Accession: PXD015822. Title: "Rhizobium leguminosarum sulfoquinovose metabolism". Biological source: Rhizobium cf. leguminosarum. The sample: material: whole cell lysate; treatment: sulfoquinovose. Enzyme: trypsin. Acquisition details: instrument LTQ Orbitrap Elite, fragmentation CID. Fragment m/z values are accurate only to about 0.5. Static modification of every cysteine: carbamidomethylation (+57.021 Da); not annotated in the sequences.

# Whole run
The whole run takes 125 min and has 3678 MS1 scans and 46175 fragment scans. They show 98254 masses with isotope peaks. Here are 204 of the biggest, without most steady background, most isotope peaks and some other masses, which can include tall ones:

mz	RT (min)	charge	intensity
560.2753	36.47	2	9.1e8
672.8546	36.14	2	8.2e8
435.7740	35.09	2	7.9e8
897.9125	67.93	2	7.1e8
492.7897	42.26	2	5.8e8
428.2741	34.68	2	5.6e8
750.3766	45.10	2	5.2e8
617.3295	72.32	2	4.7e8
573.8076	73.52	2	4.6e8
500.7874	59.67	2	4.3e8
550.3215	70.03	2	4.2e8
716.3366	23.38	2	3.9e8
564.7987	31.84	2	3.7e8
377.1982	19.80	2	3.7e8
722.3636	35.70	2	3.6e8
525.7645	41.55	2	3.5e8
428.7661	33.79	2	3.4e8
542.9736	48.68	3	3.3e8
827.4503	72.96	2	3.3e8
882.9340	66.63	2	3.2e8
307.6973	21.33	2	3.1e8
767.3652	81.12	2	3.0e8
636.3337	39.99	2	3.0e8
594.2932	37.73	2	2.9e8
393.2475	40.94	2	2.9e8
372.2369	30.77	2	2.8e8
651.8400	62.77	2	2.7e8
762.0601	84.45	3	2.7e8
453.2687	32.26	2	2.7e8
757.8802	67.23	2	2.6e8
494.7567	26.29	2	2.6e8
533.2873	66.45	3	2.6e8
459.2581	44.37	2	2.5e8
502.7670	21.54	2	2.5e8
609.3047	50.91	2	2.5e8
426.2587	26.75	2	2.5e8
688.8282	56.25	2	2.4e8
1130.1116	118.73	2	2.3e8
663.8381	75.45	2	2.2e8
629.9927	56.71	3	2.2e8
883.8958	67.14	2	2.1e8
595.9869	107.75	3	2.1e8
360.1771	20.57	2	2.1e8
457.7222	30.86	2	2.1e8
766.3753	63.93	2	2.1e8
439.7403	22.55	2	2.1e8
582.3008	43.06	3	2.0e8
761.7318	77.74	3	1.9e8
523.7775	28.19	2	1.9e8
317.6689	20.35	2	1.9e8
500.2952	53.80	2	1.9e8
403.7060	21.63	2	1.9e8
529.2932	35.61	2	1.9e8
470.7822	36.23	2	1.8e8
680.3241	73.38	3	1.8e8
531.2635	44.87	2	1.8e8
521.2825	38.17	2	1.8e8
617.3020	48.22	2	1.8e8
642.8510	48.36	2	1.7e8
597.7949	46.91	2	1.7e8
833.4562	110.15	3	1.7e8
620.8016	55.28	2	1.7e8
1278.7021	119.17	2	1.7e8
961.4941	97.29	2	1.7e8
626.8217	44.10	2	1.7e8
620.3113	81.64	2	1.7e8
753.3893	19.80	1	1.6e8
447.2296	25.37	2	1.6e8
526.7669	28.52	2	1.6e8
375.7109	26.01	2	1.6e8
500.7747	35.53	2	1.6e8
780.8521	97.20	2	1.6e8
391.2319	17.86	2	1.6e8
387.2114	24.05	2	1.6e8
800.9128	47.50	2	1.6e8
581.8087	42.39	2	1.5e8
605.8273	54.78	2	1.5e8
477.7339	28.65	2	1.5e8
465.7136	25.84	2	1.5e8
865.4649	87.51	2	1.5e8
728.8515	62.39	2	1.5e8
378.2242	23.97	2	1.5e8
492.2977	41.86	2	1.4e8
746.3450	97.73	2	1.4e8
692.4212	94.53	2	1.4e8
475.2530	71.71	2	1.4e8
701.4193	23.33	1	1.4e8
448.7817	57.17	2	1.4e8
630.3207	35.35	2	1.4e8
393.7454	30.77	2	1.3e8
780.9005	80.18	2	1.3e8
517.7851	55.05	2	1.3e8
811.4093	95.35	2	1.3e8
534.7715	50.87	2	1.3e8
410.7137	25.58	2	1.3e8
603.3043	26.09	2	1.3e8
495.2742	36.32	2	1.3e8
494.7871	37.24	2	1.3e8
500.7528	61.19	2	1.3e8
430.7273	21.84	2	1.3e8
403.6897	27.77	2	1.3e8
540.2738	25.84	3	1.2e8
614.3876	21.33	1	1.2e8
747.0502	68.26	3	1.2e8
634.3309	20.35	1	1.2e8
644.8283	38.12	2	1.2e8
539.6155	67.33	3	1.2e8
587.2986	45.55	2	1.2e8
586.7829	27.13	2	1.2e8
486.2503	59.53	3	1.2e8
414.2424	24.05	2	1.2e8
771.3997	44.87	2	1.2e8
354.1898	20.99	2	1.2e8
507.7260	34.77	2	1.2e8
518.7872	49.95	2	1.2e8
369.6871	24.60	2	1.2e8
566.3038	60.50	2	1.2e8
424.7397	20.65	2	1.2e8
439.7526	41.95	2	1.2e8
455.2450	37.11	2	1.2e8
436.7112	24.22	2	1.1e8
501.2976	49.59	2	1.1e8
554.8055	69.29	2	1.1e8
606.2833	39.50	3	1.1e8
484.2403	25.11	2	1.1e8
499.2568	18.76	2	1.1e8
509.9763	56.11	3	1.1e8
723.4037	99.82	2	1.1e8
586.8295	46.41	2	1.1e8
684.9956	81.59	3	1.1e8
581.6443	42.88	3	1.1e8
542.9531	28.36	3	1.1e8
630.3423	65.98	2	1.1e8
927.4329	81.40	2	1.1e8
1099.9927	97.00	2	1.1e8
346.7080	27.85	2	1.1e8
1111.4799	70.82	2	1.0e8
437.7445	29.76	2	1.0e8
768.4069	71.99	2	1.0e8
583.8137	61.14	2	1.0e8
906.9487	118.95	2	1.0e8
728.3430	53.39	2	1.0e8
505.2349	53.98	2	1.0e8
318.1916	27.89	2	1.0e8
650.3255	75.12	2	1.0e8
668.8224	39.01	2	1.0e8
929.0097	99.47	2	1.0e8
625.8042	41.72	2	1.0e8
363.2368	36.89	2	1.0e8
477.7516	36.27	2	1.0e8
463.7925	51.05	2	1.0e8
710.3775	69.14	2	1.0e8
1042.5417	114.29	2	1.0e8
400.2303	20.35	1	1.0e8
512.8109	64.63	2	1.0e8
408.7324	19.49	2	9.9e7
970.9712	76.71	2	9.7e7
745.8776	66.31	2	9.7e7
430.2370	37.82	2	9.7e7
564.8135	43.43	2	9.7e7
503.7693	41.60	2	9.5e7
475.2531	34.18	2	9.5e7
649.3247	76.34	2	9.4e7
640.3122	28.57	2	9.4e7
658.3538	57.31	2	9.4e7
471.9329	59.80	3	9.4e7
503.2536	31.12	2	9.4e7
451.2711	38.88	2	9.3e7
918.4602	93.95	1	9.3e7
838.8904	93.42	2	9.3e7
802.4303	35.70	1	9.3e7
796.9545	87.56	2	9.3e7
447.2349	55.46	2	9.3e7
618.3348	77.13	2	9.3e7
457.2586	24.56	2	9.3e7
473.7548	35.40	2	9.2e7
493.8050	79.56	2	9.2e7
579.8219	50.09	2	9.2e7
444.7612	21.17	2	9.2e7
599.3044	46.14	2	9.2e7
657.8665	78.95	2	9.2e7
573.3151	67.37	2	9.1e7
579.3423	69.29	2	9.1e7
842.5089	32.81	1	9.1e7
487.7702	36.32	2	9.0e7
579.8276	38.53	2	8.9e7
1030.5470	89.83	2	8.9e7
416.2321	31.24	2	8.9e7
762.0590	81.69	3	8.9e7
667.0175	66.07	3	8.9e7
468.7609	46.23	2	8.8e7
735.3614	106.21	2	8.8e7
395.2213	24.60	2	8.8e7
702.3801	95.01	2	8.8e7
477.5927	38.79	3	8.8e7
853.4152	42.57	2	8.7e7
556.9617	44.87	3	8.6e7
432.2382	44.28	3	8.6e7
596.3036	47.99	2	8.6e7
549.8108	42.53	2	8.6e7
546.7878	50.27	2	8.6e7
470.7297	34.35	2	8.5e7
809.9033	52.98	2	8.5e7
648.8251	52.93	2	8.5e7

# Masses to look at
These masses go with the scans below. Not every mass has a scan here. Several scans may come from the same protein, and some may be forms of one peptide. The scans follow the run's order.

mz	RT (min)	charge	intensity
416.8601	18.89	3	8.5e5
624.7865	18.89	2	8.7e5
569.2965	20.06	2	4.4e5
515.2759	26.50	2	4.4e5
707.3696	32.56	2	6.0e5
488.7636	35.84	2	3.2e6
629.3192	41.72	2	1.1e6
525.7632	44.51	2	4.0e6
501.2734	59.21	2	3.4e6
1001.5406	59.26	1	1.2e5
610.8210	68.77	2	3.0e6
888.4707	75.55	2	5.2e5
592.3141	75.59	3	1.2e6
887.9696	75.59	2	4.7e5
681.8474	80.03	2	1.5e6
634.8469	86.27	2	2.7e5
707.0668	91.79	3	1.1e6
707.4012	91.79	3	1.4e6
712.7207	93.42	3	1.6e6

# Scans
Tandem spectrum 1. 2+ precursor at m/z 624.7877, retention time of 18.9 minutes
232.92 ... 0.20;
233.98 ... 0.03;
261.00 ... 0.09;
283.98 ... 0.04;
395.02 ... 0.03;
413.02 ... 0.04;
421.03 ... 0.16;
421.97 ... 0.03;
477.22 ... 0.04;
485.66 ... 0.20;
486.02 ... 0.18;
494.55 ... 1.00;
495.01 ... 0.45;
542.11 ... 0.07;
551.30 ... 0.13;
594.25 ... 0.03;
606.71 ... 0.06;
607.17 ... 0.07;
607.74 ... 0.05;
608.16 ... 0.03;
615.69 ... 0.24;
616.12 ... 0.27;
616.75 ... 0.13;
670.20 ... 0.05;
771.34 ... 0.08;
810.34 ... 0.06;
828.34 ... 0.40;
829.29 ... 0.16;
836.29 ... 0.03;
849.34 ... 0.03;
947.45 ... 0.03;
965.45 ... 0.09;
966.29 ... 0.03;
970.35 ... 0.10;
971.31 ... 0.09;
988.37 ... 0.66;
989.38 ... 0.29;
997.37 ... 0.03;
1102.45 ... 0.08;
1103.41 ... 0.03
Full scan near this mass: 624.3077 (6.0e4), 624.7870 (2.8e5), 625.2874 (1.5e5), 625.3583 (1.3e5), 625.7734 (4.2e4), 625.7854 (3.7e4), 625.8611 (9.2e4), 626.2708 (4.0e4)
Top hit: FICGTQEEHK
Confidence: 0.99
Other possibilities: none
Annotation:
- y8(2+), 494.55
- y8, 988.37
- y7, 828.34
- y8 iso1, 989.38
- prec-18(2+), 615.69
- a2, 232.92
- y8-18(2+), 485.66
- b3, 421.03
- y7 iso1, 829.29
- y9(2+) or a5, 551.30
- y8-18, 970.35
- b8, 965.45
- b2, 261.00
- y6, 771.34
- b9, 1102.45
- y4, 542.11
- y7-18, 810.34
- y5, 670.20
- y3, 413.02
- y2, 283.98
- y3-18, 395.02
- b3 iso1, 421.97
- b9 iso1, 1103.41
- b7, 836.29
- b8 iso1, 966.29
- b8-18, 947.45

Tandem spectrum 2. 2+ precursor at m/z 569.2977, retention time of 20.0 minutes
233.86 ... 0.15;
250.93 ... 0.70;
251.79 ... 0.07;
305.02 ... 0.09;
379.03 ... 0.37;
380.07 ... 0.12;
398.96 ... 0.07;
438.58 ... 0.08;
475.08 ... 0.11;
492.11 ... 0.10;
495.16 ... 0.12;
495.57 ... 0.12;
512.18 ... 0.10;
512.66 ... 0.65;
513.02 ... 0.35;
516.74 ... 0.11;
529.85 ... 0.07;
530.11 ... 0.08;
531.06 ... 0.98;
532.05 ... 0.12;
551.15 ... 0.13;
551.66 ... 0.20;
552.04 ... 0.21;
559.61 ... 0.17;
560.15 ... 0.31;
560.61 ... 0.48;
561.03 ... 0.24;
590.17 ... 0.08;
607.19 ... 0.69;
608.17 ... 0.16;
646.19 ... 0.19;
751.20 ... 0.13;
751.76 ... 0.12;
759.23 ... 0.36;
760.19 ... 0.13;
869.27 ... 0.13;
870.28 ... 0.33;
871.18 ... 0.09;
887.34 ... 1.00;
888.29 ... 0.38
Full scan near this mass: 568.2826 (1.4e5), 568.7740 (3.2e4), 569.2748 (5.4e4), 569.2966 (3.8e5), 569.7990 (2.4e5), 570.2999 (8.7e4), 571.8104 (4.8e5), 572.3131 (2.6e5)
Top hit: IHQIDPETGK
Confidence: 0.99
Other possibilities: none
Annotation:
- y8, 887.34
- y5, 531.06
- b2, 250.93
- b5, 607.19
- y9(2+), 512.66
- prec-18(2+), 560.61
- y8 iso1, 888.29
- b3, 379.03
- y7, 759.23
- y6, 646.19
- b5 iso1, 608.17
- y7 iso1, 760.19
- y8-18, 869.27
- y5 iso1, 532.05
- b4-17, 475.08
- b4, 492.11
- y3, 305.02
- b5-17, 590.17

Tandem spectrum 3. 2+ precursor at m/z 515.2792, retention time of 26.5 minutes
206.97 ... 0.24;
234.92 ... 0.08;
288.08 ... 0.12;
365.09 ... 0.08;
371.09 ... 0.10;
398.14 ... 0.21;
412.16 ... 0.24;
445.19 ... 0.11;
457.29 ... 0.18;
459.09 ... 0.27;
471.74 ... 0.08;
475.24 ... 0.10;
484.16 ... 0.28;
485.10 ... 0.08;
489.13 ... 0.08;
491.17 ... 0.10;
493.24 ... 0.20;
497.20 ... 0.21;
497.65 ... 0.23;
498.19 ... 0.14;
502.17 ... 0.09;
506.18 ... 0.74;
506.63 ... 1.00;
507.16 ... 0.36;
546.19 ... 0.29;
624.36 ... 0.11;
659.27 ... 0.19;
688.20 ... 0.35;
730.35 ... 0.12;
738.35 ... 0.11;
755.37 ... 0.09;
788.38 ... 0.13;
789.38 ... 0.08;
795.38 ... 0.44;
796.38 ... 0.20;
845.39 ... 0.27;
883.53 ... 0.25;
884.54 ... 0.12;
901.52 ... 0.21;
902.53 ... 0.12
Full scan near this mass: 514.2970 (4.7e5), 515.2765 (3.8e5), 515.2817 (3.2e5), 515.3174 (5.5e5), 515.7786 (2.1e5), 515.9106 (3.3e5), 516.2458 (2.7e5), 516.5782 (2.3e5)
Top hit: IADAIAEQAK
Confidence: 0.85
Other possibilities: SFGNIVGHAK, 0.05
Annotation for the leading candidate:
- prec-18(2+), 506.63
- b8-17, 795.38
- y5, 546.19
- b5, 484.16
- y8, 845.39
- b9, 883.53
- b8-17 iso1, 796.38
- y6, 659.27
- y7, 730.35
- b9 iso1, 884.54
- y4, 475.24
- b4, 371.09
- b5 iso1, 485.10

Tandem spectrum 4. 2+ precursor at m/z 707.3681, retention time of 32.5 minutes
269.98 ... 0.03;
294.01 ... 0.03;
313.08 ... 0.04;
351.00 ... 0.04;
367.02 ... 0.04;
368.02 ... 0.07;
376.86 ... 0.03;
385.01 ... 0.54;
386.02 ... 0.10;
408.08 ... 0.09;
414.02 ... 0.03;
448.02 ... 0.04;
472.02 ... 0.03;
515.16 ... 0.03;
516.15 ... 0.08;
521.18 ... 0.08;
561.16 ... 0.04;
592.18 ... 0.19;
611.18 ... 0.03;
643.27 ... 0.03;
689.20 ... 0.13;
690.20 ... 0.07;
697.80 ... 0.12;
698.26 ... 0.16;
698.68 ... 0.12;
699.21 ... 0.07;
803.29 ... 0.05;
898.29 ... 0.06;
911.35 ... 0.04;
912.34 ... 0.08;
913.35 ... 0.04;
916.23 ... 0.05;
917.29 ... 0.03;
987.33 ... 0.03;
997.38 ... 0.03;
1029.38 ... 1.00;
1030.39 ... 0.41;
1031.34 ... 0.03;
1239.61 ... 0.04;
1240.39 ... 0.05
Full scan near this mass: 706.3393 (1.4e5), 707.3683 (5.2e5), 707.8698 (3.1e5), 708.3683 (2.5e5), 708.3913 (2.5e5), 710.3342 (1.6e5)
Top hit: RIDPETGEVLER
Confidence: 0.98
Other possibilities: none
Annotation:
- y9, 1029.38
- b3, 385.01
- y9 iso1, 1030.39
- prec-18(2+), 698.26
- b3 iso1, 386.02
- y4, 516.15
- b3-17, 368.02
- b8, 898.29
- y11-17, 1240.39
- y7, 803.29
- b3-18, 367.02
- y9(2+), 515.16
- b2, 269.98
- b9, 997.38
- b5, 611.18

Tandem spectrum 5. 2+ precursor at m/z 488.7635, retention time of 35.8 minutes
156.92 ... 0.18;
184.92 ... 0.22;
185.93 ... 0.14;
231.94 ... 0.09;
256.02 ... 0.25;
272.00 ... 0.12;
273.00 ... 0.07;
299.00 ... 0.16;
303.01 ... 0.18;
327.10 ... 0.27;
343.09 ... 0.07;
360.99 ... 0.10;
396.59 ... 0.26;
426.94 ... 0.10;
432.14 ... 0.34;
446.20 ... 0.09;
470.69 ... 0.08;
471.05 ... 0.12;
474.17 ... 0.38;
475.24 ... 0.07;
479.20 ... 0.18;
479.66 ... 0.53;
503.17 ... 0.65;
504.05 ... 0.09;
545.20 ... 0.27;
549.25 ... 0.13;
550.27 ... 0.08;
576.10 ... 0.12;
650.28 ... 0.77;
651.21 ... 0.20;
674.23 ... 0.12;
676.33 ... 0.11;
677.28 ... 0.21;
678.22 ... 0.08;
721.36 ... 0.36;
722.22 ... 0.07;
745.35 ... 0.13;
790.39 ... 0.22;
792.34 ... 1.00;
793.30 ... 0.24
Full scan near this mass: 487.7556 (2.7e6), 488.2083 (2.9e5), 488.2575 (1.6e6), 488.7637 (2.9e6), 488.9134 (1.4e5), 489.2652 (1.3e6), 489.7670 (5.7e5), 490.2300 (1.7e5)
Top hit: AIAAFAEAGR
Confidence: 0.99
Other possibilities: none
Annotation:
- y8, 792.34
- y6, 650.28
- y5, 503.17
- prec-18(2+), 479.66
- b5, 474.17
- y7, 721.36
- y4, 432.14
- b4, 327.10
- b6, 545.20
- y8(2+), 396.59
- b3, 256.02
- y8 iso1, 793.30
- b2, 184.92
- y6 iso1, 651.21
- y3, 303.01
- y1-18 or a2, 156.92
- b8, 745.35
- b7, 674.23
- a5, 446.20
- y2, 231.94
- y5 iso1, 504.05
- b5 iso1, 475.24
- y7 iso1, 722.22

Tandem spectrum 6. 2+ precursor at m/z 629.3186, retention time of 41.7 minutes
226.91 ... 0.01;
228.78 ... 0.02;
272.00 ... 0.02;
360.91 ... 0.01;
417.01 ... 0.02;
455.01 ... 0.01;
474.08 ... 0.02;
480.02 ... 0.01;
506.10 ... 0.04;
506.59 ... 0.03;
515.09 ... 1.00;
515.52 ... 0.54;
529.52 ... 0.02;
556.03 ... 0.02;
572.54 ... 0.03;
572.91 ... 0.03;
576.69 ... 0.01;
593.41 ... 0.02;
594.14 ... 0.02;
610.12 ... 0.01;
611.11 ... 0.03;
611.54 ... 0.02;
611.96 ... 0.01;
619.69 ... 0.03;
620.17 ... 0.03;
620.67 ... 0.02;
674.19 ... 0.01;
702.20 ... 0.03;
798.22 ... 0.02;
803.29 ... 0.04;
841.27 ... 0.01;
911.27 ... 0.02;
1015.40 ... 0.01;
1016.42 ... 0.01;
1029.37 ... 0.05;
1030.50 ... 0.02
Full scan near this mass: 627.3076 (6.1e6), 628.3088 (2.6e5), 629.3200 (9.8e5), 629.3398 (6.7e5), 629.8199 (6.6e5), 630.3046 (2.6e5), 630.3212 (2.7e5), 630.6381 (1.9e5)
Compared with scan 4, the neutral mass is about 156.10 Da lighter. Recurring here: scan 4's y7, y9 and y9(2+).
Top hit: IDPETGEVLER
Confidence: 0.99
Other possibilities: none
Annotation:
- y9(2+), 515.09
- y9, 1029.37
- y9-18(2+), 506.10
- y7, 803.29
- y6, 702.20
- y10(2+), 572.54
- prec-18(2+), 620.17
- y9 iso1, 1030.50

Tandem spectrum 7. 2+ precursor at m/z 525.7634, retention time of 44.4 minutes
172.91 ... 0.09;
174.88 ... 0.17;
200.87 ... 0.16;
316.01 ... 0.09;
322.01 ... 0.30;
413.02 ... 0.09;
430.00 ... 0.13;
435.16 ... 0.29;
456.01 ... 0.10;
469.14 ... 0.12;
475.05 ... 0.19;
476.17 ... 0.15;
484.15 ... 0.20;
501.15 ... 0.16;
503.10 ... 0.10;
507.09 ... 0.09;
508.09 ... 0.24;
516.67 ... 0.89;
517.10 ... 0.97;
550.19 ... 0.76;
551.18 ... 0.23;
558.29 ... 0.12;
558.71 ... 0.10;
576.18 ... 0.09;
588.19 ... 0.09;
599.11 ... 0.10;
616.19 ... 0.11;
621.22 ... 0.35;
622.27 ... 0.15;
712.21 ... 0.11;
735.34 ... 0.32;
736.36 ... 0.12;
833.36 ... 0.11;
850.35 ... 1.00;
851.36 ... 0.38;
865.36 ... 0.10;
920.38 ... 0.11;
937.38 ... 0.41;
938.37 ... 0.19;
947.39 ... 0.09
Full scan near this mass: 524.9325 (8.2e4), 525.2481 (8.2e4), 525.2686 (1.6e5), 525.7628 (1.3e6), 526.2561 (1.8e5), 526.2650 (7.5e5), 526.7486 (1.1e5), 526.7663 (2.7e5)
Top hit: LSDNADLFR
Confidence: 0.99
Other possibilities: none
Annotation:
- y7, 850.35
- prec-18(2+), 516.67
- y4, 550.19
- y8, 937.38
- y7 iso1, 851.36
- y5, 621.22
- y6, 735.34
- y2, 322.01
- y3, 435.16
- y4 iso1, 551.18
- b5-17, 484.15
- y8 iso1, 938.37
- y1, 174.88
- b2, 200.87
- b5, 501.15
- y5 iso1, 622.27
- b4, 430.00
- y8(2+), 469.14
- y6 iso1, 736.36
- y8-17, 920.38
- y7-17, 833.36
- b6, 616.19
- b7-17, 712.21
- b6-17, 599.11
- b4-17, 413.02
- b3, 316.01
- a2, 172.91

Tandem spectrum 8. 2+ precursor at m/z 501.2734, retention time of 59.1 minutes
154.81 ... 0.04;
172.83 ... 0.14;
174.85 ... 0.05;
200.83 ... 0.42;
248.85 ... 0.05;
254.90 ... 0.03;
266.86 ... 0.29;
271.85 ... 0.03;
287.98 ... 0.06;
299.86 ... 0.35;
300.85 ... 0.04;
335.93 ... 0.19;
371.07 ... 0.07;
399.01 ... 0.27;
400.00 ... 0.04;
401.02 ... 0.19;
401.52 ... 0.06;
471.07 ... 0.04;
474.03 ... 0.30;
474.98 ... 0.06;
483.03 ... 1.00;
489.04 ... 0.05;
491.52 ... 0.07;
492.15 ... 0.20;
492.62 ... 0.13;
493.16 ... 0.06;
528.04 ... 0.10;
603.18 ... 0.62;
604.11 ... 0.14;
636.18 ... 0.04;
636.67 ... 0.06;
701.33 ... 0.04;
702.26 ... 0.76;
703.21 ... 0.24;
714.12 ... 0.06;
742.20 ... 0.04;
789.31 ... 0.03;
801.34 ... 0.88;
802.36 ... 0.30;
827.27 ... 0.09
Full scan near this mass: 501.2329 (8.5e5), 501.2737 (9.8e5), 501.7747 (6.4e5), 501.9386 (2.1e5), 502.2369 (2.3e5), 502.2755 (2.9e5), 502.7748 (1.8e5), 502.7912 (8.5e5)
Top hit: AEVVEWLR
Confidence: 0.99
Other possibilities: none
Annotation:
- y6, 801.34
- y5, 702.26
- y4, 603.18
- b2, 200.83
- b3, 299.86
- y3, 474.03
- y6 iso1, 802.36
- b4, 399.01
- y5 iso1, 703.21
- prec-18(2+), 492.15
- y6(2+), 401.02
- y4 iso1, 604.11
- a2, 172.83
- b5, 528.04
- b7, 827.27
- a4, 371.07
- b6, 714.12
- y2, 287.98
- y3 iso1, 474.98
- y1, 174.85
- b4 iso1, 400.00

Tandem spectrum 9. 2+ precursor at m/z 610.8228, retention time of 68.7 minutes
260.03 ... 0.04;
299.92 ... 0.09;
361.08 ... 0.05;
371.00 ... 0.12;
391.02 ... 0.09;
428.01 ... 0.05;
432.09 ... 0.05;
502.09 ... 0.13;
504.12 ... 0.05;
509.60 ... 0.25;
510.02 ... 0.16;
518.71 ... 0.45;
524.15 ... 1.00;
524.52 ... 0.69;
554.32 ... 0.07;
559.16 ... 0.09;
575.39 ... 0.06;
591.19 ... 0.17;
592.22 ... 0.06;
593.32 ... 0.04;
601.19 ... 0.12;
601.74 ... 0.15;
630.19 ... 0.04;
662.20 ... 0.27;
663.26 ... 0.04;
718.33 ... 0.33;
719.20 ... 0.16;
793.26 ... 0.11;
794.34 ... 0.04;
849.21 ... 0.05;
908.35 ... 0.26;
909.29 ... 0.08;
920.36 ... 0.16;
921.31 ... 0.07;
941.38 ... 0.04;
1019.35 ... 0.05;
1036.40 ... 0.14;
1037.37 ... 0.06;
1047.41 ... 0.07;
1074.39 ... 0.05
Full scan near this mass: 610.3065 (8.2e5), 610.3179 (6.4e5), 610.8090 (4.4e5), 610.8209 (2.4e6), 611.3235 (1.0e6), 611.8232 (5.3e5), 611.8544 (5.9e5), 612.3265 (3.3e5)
Top hit: LAQDMASLMLK
Confidence: 0.99
Other possibilities: none
Annotation:
- y9(2+), 518.71
- y6, 662.20
- y8, 908.35
- y9-18(2+), 509.60
- y5, 591.19
- prec-18(2+), 601.74
- y9, 1036.40
- y7, 793.26
- y3, 391.02
- b5, 559.16
- y8 iso1, 909.29
- y10(2+), 554.32
- y5 iso1, 592.22
- y9 iso1, 1037.37
- b4, 428.01
- y4, 504.12
- b10, 1074.39
- y9-17, 1019.35
- y6 iso1, 663.26
- b6, 630.19
- y7 iso1, 794.34
- y2, 260.03

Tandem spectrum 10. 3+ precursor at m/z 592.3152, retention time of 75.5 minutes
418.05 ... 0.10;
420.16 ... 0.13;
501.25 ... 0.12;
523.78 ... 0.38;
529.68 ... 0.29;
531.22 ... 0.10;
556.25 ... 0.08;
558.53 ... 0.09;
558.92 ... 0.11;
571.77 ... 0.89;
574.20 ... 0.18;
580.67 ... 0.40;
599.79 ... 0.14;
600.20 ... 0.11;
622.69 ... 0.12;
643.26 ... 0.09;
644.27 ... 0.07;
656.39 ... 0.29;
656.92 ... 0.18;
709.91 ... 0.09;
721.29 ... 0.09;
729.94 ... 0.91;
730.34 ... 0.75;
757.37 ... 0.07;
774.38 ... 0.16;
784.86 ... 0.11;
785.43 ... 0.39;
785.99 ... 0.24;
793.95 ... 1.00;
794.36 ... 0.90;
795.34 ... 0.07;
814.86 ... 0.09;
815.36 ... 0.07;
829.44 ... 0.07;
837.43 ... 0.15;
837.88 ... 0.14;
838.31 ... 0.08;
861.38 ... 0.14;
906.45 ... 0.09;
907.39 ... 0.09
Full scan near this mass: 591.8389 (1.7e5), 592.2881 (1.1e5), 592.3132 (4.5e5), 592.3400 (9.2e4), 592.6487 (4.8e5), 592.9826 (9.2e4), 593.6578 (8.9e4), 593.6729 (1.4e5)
Top hit: TSQFLSHLSNEISALK
Confidence: 0.99
Other possibilities: none
Annotation:
- y14(2+), 793.95
- y13(2+), 729.94
- y12(2+), 656.39
- y7, 774.38
- y15(2+), 837.43
- y8, 861.38
- y11(2+), 599.79
- b9(2+), 501.25
- b11(2+), 622.69
- y4, 418.05
- y5, 531.22
- y6-17, 643.26
- b15(2+), 814.86
- b10(2+) or y15(3+), 558.53
- y10(2+), 556.25
- y7-17, 757.37

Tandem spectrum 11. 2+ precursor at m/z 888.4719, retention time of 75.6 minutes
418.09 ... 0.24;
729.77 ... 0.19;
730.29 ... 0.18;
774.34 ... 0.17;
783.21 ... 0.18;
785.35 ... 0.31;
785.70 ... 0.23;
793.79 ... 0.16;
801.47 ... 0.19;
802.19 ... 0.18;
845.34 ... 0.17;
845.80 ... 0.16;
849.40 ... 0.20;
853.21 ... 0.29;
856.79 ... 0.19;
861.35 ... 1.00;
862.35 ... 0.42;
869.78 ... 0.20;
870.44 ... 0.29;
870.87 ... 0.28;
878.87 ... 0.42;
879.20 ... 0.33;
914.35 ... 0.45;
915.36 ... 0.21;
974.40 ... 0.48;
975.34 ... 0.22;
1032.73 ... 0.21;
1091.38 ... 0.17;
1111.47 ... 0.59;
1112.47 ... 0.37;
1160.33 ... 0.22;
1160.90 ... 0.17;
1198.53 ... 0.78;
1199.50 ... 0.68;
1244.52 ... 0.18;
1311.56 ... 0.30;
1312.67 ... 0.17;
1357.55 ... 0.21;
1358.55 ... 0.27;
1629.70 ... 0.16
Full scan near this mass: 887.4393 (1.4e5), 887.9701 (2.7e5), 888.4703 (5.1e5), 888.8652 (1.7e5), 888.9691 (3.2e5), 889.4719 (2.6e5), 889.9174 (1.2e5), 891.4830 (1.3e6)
Top hit: TSQFLSHLSNEISALK isolated at M+1
Confidence: 0.99
Other possibilities: none
Annotation:
- y8, 861.35
- y11, 1198.53
- y11 iso1, 1199.50
- y10, 1111.47
- y9, 974.40
- b8, 914.35
- prec-18(2+), 878.87
- y8 iso1, 862.35
- y10 iso1, 1112.47
- y12, 1311.56
- y4, 418.09
- y9 iso1, 975.34
- b12, 1357.55
- b8 iso1, 915.36
- b7, 801.47
- y13(2+), 729.77
- b11, 1244.52
- b7-18, 783.21
- y7, 774.34
- y12 iso1, 1312.67
- y14(2+), 793.79

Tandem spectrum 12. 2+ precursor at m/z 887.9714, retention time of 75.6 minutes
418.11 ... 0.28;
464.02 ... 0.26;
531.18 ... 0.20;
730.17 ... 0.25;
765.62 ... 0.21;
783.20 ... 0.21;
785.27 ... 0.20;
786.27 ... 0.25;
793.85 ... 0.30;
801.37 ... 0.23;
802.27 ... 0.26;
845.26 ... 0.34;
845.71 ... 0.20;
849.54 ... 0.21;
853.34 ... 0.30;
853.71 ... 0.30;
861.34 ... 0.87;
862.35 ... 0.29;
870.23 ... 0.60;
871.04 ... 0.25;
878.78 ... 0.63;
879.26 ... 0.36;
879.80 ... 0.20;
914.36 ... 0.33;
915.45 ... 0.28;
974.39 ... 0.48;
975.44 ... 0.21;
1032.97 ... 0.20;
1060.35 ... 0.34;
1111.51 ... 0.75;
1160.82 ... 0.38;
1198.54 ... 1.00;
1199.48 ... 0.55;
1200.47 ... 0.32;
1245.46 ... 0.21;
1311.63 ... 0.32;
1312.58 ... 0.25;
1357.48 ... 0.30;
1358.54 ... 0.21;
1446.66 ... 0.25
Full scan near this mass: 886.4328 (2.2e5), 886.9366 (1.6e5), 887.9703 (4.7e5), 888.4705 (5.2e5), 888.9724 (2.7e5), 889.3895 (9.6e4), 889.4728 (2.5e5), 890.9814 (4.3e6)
Same neutral mass as scan 10, at another charge and at about the same time. Shared peaks include scan 10's y4, y5, y8 and y14(2+).
Top hit: TSQFLSHLSNEISALK
Confidence: 0.99
Other possibilities: none
Annotation:
- y11, 1198.54
- y8, 861.34
- y10, 1111.51
- prec-18(2+), 878.78
- y11 iso1, 1199.48
- y9, 974.39
- b8, 914.36
- y12, 1311.63
- b12, 1357.48
- y14(2+), 793.85
- y8 iso1, 862.35
- y4, 418.11
- b4, 464.02
- y12 iso1, 1312.58
- b7, 801.37
- b12 iso1, 1358.54
- y9 iso1, 975.44
- b7-18, 783.20
- y5, 531.18

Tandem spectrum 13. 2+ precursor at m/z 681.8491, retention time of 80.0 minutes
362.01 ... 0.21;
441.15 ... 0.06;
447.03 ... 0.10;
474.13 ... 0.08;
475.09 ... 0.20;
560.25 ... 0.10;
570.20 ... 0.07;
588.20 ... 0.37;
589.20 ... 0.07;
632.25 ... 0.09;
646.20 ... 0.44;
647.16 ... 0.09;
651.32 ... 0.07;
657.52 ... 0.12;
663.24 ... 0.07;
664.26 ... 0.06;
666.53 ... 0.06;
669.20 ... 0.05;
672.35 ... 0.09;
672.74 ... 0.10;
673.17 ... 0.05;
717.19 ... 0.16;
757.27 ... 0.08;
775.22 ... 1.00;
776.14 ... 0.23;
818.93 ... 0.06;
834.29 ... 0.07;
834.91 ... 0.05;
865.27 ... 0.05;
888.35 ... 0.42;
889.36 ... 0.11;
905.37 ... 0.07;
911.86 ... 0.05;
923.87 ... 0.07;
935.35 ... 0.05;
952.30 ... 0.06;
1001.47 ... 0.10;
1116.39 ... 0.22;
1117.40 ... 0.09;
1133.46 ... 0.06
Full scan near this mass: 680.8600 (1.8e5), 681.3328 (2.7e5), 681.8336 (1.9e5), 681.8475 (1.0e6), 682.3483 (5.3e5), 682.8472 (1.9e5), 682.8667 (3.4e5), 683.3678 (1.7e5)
Top hit: VFDLIEN[+0.9840]GDALR
Confidence: 0.95
Other possibilities: none
Annotation:
- y7, 775.22
- y6, 646.20
- y8, 888.35
- b5, 588.20
- y7 iso1, 776.14
- y10, 1116.39
- b3, 362.01
- b4, 475.09
- b6, 717.19
- prec-18(2+), 672.74
- y9, 1001.47
- a5, 560.25
- y6 iso1, 647.16
- y11(2+), 632.25
- y10 iso1, 1117.40
- y7-18, 757.27
- y4, 474.13
- b5 iso1, 589.20
- b5-18, 570.20

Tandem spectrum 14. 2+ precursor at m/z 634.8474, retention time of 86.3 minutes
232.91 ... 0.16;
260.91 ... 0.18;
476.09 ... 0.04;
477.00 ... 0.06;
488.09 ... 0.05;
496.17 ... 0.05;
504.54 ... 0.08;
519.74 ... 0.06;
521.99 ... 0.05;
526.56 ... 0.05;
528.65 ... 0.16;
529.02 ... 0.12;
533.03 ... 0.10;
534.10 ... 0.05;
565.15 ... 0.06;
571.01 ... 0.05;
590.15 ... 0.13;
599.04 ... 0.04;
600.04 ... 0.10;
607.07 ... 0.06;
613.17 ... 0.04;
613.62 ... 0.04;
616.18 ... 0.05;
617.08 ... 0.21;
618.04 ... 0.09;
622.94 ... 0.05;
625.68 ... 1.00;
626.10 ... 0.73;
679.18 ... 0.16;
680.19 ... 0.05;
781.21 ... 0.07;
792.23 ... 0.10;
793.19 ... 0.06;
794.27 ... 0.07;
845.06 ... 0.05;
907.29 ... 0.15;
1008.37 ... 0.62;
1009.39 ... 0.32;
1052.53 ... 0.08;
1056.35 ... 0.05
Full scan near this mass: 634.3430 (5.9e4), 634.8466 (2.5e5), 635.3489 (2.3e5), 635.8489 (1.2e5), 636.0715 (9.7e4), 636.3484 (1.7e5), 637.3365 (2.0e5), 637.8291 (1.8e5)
Top hit: FLTDLNSALFK
Confidence: 0.75
Other possibilities: something unlisted, 0.25
Annotation:
- prec-18(2+), 625.68
- y9, 1008.37
- y9 iso1, 1009.39
- b2, 260.91
- y6, 679.18
- a2, 232.91
- y8, 907.29
- b5, 590.15
- y7, 792.23
- y9(2+), 504.54
- y5, 565.15
- y7 iso1, 793.19
- b4, 477.00
- y6 iso1, 680.19

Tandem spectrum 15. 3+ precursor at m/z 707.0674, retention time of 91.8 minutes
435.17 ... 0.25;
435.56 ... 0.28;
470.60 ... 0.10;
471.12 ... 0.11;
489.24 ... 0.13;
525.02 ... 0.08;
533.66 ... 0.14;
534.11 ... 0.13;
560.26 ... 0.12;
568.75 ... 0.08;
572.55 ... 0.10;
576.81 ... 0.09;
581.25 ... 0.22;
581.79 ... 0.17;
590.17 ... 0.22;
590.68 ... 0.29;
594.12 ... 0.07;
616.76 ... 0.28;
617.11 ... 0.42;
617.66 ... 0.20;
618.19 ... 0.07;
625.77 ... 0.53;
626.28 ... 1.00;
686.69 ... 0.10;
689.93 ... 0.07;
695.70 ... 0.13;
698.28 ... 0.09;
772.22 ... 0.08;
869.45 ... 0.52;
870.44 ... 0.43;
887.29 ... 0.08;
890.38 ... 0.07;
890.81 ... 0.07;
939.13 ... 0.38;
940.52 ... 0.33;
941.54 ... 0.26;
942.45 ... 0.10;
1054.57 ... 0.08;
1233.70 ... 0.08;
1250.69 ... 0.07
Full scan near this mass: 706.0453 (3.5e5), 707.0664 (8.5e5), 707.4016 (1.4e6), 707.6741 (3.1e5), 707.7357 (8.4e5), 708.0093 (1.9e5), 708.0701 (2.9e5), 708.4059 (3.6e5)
Top hit: SRPYLFSNTLAPVIAAASLK
Confidence: 0.90
Other possibilities: none
Annotation:
- b11(2+), 626.28
- y9, 869.45
- y10, 940.52
- b10(2+), 590.68
- b11-18(2+), 616.76
- y9(2+), 435.17
- b10-18(2+), 581.25
- b9(2+), 533.66
- y5, 489.24
- y6, 560.26
- y10(2+), 470.60
- b17(2+), 887.29
- b11-17, 1233.70
- y12-18(2+), 568.75
- y17(2+), 890.38

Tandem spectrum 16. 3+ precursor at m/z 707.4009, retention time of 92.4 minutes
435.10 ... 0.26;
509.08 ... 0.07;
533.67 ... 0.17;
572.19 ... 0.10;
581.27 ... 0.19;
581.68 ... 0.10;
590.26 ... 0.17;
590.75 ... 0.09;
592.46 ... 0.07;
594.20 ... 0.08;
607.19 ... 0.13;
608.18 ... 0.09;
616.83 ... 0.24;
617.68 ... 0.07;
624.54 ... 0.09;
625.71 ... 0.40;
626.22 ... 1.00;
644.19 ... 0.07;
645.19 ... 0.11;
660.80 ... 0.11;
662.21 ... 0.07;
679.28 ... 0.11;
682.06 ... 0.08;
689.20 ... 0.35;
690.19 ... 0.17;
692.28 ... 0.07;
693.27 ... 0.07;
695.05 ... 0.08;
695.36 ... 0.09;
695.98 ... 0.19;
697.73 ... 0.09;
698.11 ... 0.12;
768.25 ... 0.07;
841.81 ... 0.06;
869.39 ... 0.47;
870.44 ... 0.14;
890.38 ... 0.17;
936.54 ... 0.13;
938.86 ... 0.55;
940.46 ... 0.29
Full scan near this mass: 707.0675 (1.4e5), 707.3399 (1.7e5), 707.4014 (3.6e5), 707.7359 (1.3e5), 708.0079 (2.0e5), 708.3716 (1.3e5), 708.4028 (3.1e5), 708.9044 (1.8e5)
Top hit: SRPYLFSNTLAPVIAAASLK isolated at M+1
Confidence: 0.55
Other possibilities: something unlisted, 0.45
Annotation:
- b11(2+), 626.22
- y18(2+), 938.86
- y9, 869.39
- y10, 940.46
- b11-18(2+), 616.83
- b10(2+), 590.26
- y17(2+), 890.38
- y9 iso1, 870.44

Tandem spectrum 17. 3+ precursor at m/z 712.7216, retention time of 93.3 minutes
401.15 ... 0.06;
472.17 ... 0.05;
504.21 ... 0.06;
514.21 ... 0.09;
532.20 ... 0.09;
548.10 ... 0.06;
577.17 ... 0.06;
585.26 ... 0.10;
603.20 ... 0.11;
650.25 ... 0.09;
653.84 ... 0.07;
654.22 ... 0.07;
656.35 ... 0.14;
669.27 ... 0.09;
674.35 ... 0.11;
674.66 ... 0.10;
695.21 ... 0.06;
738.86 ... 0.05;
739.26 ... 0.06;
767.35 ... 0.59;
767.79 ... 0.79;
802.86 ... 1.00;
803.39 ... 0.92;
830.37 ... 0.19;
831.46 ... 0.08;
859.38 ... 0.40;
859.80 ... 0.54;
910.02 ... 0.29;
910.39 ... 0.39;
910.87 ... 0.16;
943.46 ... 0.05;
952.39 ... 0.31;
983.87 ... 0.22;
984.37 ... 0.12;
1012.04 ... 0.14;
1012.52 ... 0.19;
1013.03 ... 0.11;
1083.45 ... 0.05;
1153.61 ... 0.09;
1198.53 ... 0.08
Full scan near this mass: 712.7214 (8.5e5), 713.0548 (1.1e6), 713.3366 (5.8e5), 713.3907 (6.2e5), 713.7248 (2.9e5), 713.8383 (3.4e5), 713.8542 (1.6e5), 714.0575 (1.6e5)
Top hit: LGFTLAGEGHPIIPVMLGDAK
Confidence: 0.99
Other possibilities: none
Annotation:
- y16(2+), 802.86
- y15(2+), 767.79
- y17(2+), 859.80
- y18(2+), 910.39
- y19(2+), 983.87
- y8, 830.37
- y20(2+), 1012.52
- y19(3+), 656.35
- b6, 603.20
- y13(2+), 674.35
- b6-18, 585.26
- b5, 532.20
- b5-18, 514.21
- y11, 1153.61
- y8 iso1, 831.46
- b13(2+), 654.22
- y14(2+), 739.26
- y11(2+), 577.17
- b4-18, 401.15
- a5, 504.21
- y9, 943.46
- y9(2+), 472.17

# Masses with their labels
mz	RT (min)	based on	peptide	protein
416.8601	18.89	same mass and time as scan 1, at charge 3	FICGTQEEHK	kbl
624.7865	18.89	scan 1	FICGTQEEHK	kbl
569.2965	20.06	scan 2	IHQIDPETGK	Glutamine cyclotransferase (A0A1L3ZGE3)
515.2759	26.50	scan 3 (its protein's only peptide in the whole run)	IADAIAEQAK	Aspartate aminotransferase family protein (A0A179BLP3) (rests on one peptide)
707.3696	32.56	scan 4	RIDPETGEVLER	Glutamine cyclotransferase (A0A1L3ZGE3)
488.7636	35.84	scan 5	AIAAFAEAGR	kbl
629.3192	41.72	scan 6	IDPETGEVLER	Glutamine cyclotransferase (A0A1L3ZGE3)
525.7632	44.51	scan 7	LSDNADLFR	kbl
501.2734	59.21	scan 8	AEVVEWLR	kbl
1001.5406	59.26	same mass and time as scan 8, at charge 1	AEVVEWLR	kbl
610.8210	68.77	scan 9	LAQDMASLMLK	kbl
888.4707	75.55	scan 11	TSQFLSHLSNEISALK isolated at M+1	kbl
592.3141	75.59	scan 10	TSQFLSHLSNEISALK	kbl
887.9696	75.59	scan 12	TSQFLSHLSNEISALK	kbl
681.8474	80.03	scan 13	VFDLIEN[+0.9840]GDALR	kbl
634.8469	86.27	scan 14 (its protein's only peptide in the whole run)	FLTDLNSALFK (uncertain)	HAMP domain-containing protein (A0A444I7W3), if the peptide is right (rests on one peptide)
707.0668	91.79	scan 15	SRPYLFSNTLAPVIAAASLK	kbl
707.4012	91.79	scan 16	SRPYLFSNTLAPVIAAASLK isolated at M+1 (uncertain)	kbl, if the peptide is right
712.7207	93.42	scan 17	LGFTLAGEGHPIIPVMLGDAK	kbl

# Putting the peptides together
- Scans 1, 5, 7, 8, 9, 10, 11, 12, 13, 15 and 17: 9 peptides of 2-amino-3-ketobutyrate coenzyme A ligase (kbl, A0AAJ3DZN4, Rhizobium laguerreae). These scans cover residues 2-17, 81-90, 256-263, 266-297, 300-308, 314-345 and 381-390 of its 395 residues. Scan 16 may belong here too.
- Scans 2, 4 and 6: 3 peptides of Glutamine cyclotransferase (BMW22_05220, A0A1L3ZGE3, Rhizobium leguminosarum). These scans cover residues 118-127 and 162-173 of its 218 residues.